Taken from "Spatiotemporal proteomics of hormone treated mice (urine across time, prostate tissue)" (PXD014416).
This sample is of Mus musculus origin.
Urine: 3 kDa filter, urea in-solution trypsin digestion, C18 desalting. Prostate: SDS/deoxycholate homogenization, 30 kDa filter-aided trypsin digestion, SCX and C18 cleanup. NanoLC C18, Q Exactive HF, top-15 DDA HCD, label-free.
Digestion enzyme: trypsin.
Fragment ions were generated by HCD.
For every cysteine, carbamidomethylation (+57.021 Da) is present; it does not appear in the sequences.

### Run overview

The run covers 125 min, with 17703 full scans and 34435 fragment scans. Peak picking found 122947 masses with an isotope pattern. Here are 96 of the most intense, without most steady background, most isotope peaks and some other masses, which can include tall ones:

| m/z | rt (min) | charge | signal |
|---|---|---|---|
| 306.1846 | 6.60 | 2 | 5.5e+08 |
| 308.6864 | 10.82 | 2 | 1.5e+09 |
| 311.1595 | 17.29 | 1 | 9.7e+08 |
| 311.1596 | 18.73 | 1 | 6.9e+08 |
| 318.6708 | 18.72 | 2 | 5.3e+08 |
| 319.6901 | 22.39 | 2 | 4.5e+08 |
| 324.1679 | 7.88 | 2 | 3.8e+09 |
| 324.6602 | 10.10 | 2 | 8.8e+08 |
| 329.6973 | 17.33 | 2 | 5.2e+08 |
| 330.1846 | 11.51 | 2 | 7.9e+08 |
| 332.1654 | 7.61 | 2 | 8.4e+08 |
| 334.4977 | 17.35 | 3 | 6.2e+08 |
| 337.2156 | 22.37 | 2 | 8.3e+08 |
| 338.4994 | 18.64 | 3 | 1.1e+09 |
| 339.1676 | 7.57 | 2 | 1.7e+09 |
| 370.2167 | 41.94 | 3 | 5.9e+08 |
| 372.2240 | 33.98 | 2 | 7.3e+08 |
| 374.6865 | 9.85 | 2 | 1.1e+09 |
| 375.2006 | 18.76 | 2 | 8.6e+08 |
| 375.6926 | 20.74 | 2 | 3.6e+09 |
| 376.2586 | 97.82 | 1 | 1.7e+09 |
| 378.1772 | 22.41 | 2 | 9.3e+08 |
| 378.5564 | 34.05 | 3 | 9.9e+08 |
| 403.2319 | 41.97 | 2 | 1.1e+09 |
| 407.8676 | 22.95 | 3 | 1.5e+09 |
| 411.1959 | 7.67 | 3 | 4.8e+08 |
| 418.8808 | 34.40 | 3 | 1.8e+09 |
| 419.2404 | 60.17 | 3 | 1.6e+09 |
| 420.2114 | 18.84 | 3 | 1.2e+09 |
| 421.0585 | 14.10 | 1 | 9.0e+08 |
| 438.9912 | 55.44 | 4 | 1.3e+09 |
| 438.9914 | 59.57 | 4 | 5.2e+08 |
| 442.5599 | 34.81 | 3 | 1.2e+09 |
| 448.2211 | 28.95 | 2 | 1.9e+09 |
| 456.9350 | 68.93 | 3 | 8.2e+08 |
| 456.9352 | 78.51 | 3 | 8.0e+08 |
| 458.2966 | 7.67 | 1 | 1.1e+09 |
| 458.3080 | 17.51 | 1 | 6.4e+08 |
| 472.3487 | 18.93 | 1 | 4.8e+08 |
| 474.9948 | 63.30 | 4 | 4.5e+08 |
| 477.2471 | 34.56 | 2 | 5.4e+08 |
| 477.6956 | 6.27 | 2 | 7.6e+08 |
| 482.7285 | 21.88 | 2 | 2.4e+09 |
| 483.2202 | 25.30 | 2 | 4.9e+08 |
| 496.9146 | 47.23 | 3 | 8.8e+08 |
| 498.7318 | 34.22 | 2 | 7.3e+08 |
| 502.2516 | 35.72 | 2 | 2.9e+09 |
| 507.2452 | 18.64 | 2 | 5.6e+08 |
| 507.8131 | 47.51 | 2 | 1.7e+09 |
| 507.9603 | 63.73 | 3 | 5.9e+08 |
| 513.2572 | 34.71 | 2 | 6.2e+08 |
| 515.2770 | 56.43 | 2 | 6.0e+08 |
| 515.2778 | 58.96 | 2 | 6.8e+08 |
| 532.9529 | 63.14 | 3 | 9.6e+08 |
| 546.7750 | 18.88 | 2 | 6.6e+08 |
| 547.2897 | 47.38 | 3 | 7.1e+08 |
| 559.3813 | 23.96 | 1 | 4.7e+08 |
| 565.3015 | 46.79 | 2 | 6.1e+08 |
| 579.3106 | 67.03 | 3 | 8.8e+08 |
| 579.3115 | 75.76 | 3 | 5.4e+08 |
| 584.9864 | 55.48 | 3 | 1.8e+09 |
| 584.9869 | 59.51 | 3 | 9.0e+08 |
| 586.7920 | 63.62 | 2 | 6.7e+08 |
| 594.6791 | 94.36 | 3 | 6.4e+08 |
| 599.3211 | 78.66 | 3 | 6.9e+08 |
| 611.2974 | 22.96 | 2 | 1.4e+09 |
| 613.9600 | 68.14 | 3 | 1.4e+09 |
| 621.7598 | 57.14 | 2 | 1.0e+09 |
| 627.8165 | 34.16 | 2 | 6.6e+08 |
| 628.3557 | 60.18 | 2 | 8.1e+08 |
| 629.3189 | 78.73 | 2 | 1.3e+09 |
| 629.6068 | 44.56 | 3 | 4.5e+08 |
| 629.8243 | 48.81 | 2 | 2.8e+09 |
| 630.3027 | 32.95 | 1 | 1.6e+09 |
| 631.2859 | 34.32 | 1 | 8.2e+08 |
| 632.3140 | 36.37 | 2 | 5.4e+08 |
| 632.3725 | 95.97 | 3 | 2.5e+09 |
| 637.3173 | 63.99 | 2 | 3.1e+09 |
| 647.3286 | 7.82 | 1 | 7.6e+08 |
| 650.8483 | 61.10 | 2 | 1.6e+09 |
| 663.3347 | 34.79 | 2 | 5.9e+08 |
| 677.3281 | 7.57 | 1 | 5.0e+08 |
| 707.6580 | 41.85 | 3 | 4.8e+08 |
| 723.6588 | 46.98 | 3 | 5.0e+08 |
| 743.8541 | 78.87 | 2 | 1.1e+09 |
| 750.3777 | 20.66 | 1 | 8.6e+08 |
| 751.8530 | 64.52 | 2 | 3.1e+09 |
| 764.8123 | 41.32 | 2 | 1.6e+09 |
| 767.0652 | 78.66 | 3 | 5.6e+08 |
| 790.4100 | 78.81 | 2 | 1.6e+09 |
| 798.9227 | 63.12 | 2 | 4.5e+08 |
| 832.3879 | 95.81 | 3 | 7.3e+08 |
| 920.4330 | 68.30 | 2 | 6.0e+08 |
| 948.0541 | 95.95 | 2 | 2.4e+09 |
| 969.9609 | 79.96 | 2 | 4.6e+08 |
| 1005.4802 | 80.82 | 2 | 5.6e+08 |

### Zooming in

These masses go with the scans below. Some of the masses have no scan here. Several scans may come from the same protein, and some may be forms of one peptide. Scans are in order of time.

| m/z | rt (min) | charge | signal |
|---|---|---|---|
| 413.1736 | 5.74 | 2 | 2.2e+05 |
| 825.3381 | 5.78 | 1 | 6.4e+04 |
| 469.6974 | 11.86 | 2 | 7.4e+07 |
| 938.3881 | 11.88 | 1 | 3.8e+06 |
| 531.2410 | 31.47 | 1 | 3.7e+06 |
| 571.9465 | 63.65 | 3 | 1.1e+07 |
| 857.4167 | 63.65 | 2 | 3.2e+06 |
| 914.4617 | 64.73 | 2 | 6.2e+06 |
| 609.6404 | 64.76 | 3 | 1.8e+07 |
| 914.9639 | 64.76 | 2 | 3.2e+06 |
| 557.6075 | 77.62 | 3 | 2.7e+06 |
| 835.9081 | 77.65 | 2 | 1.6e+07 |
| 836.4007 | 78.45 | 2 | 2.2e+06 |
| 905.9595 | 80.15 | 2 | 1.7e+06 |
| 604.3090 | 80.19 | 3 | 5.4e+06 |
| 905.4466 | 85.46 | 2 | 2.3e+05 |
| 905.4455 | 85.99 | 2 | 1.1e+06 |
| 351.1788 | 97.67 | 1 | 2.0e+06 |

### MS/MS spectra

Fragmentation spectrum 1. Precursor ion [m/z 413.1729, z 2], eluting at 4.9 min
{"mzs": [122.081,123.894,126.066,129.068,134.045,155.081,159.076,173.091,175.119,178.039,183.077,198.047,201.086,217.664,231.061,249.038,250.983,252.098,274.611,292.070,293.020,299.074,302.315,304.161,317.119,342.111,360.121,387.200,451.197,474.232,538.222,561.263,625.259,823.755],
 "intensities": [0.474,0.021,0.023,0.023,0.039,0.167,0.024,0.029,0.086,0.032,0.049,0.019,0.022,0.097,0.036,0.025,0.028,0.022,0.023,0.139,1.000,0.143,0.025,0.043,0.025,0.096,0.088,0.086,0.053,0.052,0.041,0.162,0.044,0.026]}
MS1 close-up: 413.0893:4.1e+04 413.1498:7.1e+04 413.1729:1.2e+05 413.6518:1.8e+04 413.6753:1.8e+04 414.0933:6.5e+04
ID: EASSM[+15.9949]ER, probability 0.90
Fragment matches: a(2) (173.091), y(1) (175.119), b(2)-H2O (183.077), b(2) (201.086), y(2) (304.161), y(3)-CH4SO (387.200), y(3) (451.197), y(4)-CH4SO (474.232), y(4) (538.222), y(5)-CH4SO (561.263), y(5) (625.259)

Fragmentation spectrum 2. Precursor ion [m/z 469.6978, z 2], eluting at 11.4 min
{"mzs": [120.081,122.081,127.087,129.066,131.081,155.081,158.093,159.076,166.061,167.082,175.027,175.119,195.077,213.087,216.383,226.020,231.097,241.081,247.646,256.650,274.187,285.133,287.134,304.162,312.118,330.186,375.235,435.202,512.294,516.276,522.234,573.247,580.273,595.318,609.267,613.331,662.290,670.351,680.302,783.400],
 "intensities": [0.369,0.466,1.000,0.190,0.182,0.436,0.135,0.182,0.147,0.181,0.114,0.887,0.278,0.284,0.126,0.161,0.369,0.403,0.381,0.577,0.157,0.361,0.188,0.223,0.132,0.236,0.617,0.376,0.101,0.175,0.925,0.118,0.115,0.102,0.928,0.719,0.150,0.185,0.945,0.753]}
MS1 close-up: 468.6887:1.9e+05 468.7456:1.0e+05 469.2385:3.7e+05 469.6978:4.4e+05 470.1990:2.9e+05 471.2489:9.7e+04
ID: EEASSMER, probability 0.99
Fragment matches: y(1)-NH3 (158.093), y(1) (175.119), a(2) (231.097), b(2)-H2O (241.081), y(2)-NH3 (287.134), y(2) (304.162), b(3)-H2O (312.118), y(3) (435.202), y(4) (522.234), y(5) (609.267), y(6)-H2O (662.290), y(6) (680.302)

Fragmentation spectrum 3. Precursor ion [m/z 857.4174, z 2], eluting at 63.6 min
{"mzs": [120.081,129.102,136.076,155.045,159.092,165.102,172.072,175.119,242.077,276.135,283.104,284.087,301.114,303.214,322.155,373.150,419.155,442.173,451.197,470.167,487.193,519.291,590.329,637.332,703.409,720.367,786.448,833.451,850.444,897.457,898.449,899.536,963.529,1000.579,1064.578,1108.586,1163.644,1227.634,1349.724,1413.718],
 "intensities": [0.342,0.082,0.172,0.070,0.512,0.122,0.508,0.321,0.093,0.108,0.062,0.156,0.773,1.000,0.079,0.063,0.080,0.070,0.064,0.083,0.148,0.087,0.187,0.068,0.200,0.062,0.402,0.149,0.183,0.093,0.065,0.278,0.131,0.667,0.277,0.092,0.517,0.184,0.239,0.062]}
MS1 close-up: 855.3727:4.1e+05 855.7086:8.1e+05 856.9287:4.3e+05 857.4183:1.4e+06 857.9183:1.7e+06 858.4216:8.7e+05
ID: NGEWYTIM[+15.9949]LATDKR, probability 0.99
Fragment matches: Y immonium (136.076), b(2)-NH3 (155.045), W immonium (159.092), b(2) (172.072), y(1) (175.119), b(3)-H2O (283.104), b(3)-NH3 (284.087), b(3) (301.114), y(2) (303.214), int(GEW) (373.150), int(WYT) (451.197), b(4)-NH3 (470.167), b(4) (487.193), y(4) (519.291), y(5) (590.329), y(6) (703.409), y(7)-CH4SO (786.448), y(7) (850.444), y(8)-CH4SO (899.536), y(8) (963.529), y(9)-CH4SO (1000.579), y(9) (1064.578), y(10)-CH4SO (1163.644), y(10) (1227.634), y(11)-CH4SO (1349.724), y(11) (1413.718)

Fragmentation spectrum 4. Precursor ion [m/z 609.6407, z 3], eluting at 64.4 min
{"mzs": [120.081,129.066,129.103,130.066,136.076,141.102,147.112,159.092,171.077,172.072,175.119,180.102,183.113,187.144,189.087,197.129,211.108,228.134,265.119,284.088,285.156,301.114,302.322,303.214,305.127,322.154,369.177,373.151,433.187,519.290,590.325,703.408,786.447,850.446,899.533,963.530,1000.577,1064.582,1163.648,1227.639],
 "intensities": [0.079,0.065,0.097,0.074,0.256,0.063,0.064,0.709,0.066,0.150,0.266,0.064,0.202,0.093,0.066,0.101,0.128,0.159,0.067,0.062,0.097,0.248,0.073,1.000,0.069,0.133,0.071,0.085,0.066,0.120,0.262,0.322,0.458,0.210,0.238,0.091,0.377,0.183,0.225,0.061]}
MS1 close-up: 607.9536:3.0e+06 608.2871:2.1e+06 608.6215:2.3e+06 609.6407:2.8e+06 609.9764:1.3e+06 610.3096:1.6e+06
Compared with scan 3, this peptide measures about 113.08 Da heavier. Recurring here: scan 3's y(2), y(4), y(5), y(6), y(7), y(8), y(9) and y(10). Moved by the same mass: scan 3's b(2) to 285.156 (b(3) here).
ID: INGEWYTIM[+15.9949]LATDKR, probability 0.99
Fragment matches: Y immonium (136.076), W immonium (159.092), int(NG) (172.072), y(1) (175.119), b(2)-NH3 (211.108), b(2) (228.134), int(YT) (265.119), b(3) (285.156), int(NGE) (301.114), y(2) (303.214), int(GEW) (373.151), y(4) (519.290), y(5) (590.325), y(6) (703.408), y(7)-CH4SO (786.447), y(7) (850.446), y(8)-CH4SO (899.533), y(8) (963.530), y(9)-CH4SO (1000.577), y(9) (1064.582), y(10)-CH4SO (1163.648), y(10) (1227.639)

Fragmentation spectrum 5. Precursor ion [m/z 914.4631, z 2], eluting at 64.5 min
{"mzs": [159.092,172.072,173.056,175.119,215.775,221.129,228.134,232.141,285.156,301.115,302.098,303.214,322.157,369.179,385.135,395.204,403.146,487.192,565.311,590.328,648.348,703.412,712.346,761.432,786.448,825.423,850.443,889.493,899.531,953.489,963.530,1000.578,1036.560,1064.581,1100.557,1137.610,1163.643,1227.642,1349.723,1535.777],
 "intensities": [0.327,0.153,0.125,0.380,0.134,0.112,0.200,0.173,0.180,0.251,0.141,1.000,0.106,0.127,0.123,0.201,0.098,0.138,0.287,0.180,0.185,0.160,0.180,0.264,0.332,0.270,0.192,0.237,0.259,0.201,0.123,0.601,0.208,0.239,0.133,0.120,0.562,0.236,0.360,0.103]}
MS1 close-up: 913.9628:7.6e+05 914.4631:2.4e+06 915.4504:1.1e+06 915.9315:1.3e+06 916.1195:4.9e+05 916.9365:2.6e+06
ID: INGEWYTIM[+15.9949]LATDKR selected as M+1, probability 0.99
Fragment matches: W immonium (159.092), y(1) (175.119), b(2) (228.134), b(3) (285.156), int(NGE) (301.115), y(2) (303.214), int(NGEW) (487.192), y(5) (590.328), y(6) (703.412), y(7)-CH4SO (786.448), y(7) (850.443), y(8)-CH4SO (899.531), y(8) (963.530), y(9)-CH4SO (1000.578), y(9) (1064.581), y(10)-CH4SO (1163.643), y(10) (1227.642), y(11)-CH4SO (1349.723)

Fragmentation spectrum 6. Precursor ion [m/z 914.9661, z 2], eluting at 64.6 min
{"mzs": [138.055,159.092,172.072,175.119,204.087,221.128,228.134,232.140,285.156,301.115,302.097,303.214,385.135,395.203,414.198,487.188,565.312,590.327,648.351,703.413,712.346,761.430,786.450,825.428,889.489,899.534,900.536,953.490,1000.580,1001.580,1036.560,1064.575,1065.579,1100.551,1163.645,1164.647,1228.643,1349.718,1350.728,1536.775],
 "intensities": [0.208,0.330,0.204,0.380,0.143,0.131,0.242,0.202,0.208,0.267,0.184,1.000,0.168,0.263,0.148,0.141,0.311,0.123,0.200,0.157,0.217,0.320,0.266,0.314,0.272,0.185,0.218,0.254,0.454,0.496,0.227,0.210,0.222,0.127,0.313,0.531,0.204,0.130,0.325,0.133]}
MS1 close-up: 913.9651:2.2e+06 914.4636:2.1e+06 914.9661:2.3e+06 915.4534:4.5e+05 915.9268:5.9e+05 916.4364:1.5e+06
ID: INGEWYTIM[+15.9949]LATDKR selected as M+2, probability 0.99
Fragment matches: W immonium (159.092), y(1) (175.119), b(2) (228.134), b(3) (285.156), int(NGE) (301.115), y(2) (303.214), b(4) (414.198), y(5) (590.327), y(6) (703.413), y(7)-CH4SO (786.450), y(8)-CH4SO (899.534), y(8)-CH4SO M+1 (900.536), y(9)-CH4SO (1000.580), y(9)-CH4SO M+1 (1001.580), y(9) (1064.575), y(9) M+1 (1065.579), y(10)-CH4SO (1163.645), y(10)-CH4SO M+1 (1164.647), y(11)-CH4SO (1349.718), y(11)-CH4SO M+1 (1350.728)

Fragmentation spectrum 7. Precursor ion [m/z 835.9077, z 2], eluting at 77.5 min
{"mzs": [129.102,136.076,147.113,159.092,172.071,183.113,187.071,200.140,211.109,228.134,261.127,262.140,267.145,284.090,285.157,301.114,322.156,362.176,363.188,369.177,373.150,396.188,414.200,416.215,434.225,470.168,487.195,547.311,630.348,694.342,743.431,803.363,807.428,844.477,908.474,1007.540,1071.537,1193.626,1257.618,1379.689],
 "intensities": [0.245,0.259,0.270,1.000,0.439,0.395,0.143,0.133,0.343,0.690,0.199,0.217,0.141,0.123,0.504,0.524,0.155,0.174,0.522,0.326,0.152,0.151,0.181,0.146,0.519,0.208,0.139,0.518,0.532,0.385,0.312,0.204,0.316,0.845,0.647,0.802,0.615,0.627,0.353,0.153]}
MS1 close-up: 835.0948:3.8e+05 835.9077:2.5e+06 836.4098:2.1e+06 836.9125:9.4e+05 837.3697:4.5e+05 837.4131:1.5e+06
Compared with scan 4, the neutral mass is about 156.10 Da lighter. Recurring here: scan 4's b(2) and b(3). Moved by the same mass: scan 4's y(2) to 147.113 (y(1) here), y(4) to 363.188 (y(3) here), y(5) to 434.225 (y(4) here), y(6) to 547.311 (y(5) here), y(7) to 694.342 (y(6) here).
ID: INGEWYTIM[+15.9949]LATDK, probability 0.99
Fragment matches: y(1)-H2O (129.102), Y immonium (136.076), y(1) (147.113), W immonium (159.092), int(NG) (172.071), int(GE) (187.071), a(2) (200.140), b(2)-NH3 (211.109), b(2) (228.134), int(IM[+15.9949]) (261.127), y(2) (262.140), b(3)-H2O (267.145), b(3) (285.157), int(NGE) (301.114), int(TIM[+15.9949]) (362.176), y(3) (363.188), int(GEW) (373.150), b(4)-H2O (396.188), b(4) (414.200), y(4)-H2O (416.215), y(4) (434.225), int(NGEW) (487.195), y(5) (547.311), y(6)-CH4SO (630.348), y(6) (694.342), y(7)-CH4SO (743.431), y(7) (807.428), y(8)-CH4SO (844.477), y(8) (908.474), y(9)-CH4SO (1007.540), y(9) (1071.537), y(10)-CH4SO (1193.626), y(10) (1257.618), y(12)-CH4SO (1379.689)

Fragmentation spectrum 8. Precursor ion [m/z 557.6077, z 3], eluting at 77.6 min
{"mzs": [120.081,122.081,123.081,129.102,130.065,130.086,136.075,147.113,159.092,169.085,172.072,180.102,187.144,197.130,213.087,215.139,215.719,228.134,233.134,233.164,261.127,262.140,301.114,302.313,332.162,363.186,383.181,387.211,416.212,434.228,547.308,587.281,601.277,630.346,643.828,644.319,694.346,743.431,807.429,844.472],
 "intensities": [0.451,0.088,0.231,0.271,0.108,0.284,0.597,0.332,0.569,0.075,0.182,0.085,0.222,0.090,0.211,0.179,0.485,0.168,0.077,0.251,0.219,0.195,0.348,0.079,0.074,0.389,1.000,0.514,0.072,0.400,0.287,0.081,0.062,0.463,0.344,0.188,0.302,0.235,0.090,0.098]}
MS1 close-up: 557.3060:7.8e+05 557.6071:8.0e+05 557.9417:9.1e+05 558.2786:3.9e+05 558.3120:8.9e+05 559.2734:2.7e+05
Same neutral mass as scan 7, at another charge and at about the same time. Shared peaks include scan 7's b(2), y(1), y(2), y(3), y(4), y(5), y(6) and y(7).
ID: INGEWYTIM[+15.9949]LATDK, probability 0.99
Fragment matches: y(1)-H2O (129.102), y(1)-NH3 (130.086), Y immonium (136.075), y(1) (147.113), W immonium (159.092), b(2) (228.134), y(2) (262.140), int(NGE) (301.114), int(M[+15.9949]LA) (332.162), y(3) (363.186), y(4)-H2O (416.212), y(4) (434.228), y(5) (547.308), y(6)-CH4SO (630.346), y(6) (694.346), y(7)-CH4SO (743.431), y(7) (807.429), y(8)-CH4SO (844.472)

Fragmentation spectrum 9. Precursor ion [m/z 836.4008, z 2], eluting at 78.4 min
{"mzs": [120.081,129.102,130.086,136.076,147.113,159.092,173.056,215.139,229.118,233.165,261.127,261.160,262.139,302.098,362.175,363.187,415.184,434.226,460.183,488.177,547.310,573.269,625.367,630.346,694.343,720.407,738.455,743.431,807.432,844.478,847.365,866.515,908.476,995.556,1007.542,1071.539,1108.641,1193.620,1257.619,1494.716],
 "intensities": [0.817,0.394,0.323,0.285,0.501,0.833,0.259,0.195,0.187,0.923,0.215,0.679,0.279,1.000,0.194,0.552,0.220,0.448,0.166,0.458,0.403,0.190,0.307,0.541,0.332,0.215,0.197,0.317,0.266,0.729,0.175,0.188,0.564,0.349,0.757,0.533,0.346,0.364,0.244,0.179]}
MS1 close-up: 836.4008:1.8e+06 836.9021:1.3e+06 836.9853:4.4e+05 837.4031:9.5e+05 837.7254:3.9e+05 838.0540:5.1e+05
Relative to scan 8, the neutral mass is about 0.99 Da heavier. The peaks in common include scan 8's y(1), y(2), y(3), y(4), y(5), y(6) and y(7). Moved by the same mass: that scan's b(2) to 229.118.
ID: IN[+0.9840]GEWYTIM[+15.9949]LATDK, probability 0.99
Fragment matches: y(1)-H2O (129.102), y(1)-NH3 (130.086), Y immonium (136.076), y(1) (147.113), W immonium (159.092), b(2) (229.118), y(2) (262.139), int(N[+0.9840]GE) (302.098), int(TIM[+15.9949]) (362.175), y(3) (363.187), b(4) (415.184), y(4) (434.226), int(N[+0.9840]GEW) (488.177), y(5) (547.310), y(6)-CH4SO (630.346), y(6) (694.343), y(7)-CH4SO (743.431), y(7) (807.432), y(8)-CH4SO (844.478), b(7)-H2O (847.365), y(8) (908.476), y(9)-CH4SO (1007.542), y(9) (1071.539), y(10)-CH4SO (1193.620), y(10) (1257.619), y(13)-CH4SO (1494.716)

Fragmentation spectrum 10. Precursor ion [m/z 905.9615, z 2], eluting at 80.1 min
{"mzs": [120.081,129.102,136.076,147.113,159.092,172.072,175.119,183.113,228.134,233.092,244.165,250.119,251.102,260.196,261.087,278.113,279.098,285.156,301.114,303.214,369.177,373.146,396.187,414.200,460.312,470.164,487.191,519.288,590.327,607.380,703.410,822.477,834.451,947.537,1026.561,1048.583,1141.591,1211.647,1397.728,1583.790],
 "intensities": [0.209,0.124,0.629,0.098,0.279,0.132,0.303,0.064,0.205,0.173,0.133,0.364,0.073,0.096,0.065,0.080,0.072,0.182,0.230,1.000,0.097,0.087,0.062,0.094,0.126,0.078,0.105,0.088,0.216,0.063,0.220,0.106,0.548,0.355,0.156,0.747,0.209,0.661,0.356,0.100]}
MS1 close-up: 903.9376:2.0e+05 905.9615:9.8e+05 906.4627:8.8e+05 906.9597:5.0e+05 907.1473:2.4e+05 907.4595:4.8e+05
Compared with scan 4, the neutral mass is about 15.99 Da lighter. The peaks in common include that scan's b(2), b(3), y(1), y(2), y(4), y(5) and y(6). Shifted by that mass: scan 4's y(7) to 834.451, y(8) to 947.537, y(9) to 1048.583, y(10) to 1211.647.
ID: INGEWYTIMLATDKR, probability 0.99
Fragment matches: Y immonium (136.076), W immonium (159.092), int(NG) (172.072), y(1) (175.119), b(2) (228.134), b(3) (285.156), int(NGE) (301.114), y(2) (303.214), b(4)-H2O (396.187), b(4) (414.200), int(NGEW) (487.191), y(4) (519.288), y(5) (590.327), y(6) (703.410), y(7) (834.451), y(8) (947.537), y(9) (1048.583), y(10) (1211.647), y(11) (1397.728), y(13) (1583.790)

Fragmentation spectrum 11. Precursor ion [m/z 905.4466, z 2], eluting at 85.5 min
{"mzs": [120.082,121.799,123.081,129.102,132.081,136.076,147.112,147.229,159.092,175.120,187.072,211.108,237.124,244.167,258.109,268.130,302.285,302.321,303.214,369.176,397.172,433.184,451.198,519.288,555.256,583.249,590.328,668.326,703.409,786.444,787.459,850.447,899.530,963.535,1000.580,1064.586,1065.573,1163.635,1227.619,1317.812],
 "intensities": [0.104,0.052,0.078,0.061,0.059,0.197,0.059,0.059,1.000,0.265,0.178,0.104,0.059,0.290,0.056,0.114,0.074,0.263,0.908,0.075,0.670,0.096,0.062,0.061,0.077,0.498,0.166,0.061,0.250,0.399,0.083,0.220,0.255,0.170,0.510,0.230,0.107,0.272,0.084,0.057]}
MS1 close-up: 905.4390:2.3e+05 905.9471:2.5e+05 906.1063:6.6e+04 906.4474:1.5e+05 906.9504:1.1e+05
Relative to scan 4, this peptide measures about 17.02 Da lighter. Recurring here: that scan's y(1), y(2), y(4), y(5), y(6), y(7), y(8) and y(9). Moved by the same mass: scan 4's b(2) to 211.108, b(3) to 268.130.
ID: IN[-17.0265]GEWYTIM[+15.9949]LATDKR, probability 0.75
Fragment matches: Y immonium (136.076), W immonium (159.092), y(1) (175.120), int(GE) (187.072), b(2) (211.108), b(3) (268.130), y(2) (303.214), a(4) (369.176), b(4) (397.172), int(WYT) (451.198), y(4) (519.288), a(5) (555.256), b(5) (583.249), y(5) (590.328), y(6) (703.409), y(7)-CH4SO (786.444), y(7) (850.447), y(8)-CH4SO (899.530), y(8) (963.535), y(9)-CH4SO (1000.580), y(9) (1064.586)

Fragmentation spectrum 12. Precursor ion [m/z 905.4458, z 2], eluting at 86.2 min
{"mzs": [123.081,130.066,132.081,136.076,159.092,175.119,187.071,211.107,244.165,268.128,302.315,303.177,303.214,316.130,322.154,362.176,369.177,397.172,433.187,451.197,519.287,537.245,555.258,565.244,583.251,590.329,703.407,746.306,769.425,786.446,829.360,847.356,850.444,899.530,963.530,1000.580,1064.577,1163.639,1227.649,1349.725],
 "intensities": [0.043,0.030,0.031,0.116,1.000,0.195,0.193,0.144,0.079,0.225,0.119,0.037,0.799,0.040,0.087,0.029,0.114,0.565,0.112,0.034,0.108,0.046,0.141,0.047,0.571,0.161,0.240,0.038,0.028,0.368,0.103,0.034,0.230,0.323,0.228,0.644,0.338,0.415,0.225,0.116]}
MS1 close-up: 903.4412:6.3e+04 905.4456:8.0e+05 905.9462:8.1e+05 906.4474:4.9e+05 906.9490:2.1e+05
Compared with scan 4, the neutral mass is about 17.02 Da lighter. Shared peaks include that scan's y(2), y(4), y(5), y(6), y(7), y(8), y(9) and y(10). Moved by the same mass: that scan's b(2) to 211.107, b(3) to 268.128.
ID: IN[-17.0265]GEWYTIM[+15.9949]LATDKR, probability 0.75
Fragment matches: Y immonium (136.076), W immonium (159.092), y(1) (175.119), int(GE) (187.071), b(2) (211.107), b(3) (268.128), y(2) (303.214), int(EW) (316.130), int(TIM[+15.9949]) (362.176), a(4) (369.177), b(4) (397.172), int(WYT-H2O) (433.187), int(WYT) (451.197), y(4) (519.287), a(5) (555.258), b(5)-H2O (565.244), b(5) (583.251), y(5) (590.329), y(6) (703.407), b(6) (746.306), y(7)-CH4SO (786.446), b(7)-H2O (829.360), b(7) (847.356), y(7) (850.444), y(8)-CH4SO (899.530), y(8) (963.530), y(9)-CH4SO (1000.580), y(9) (1064.577), y(10)-CH4SO (1163.639), y(10) (1227.649), y(11)-CH4SO (1349.725)

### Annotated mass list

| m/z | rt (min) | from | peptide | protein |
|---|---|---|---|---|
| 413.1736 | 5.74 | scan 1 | EASSM[+15.9949]ER | Mup20 |
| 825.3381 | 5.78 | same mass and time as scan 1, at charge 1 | EASSM[+15.9949]ER | Mup20 |
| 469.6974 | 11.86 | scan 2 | EEASSMER | Mup20 |
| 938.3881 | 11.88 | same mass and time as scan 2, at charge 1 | EEASSMER | Mup20 |
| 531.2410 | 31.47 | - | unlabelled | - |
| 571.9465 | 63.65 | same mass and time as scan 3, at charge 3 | NGEWYTIM[+15.9949]LATDKR | Mup20 |
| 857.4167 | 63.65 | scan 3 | NGEWYTIM[+15.9949]LATDKR | Mup20 |
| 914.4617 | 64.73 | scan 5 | INGEWYTIM[+15.9949]LATDKR selected as M+1 | Mup20 |
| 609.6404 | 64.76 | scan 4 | INGEWYTIM[+15.9949]LATDKR | Mup20 |
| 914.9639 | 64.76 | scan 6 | INGEWYTIM[+15.9949]LATDKR selected as M+2 | Mup20 |
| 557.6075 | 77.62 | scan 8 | INGEWYTIM[+15.9949]LATDK | Mup20 |
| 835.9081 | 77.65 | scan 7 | INGEWYTIM[+15.9949]LATDK | Mup20 |
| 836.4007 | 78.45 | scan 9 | IN[+0.9840]GEWYTIM[+15.9949]LATDK | Mup20 |
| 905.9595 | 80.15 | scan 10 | INGEWYTIMLATDKR | Mup20 |
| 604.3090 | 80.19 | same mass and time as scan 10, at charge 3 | INGEWYTIMLATDKR | Mup20 |
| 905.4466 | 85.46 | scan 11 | IN[-17.0265]GEWYTIM[+15.9949]LATDKR (uncertain) | Mup20, if the peptide is right |
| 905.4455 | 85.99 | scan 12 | IN[-17.0265]GEWYTIM[+15.9949]LATDKR (uncertain) | Mup20, if the peptide is right |
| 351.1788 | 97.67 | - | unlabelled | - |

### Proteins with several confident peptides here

- Scans 1, 2, 3, 4, 5, 6, 7, 8, 9 and 10: 5 peptides of Major urinary protein 20 (Mup20, Q5FW60). These scans cover residues 20-27 and 34-48 of its 181 residues. Scans 11 and 12 may belong here too.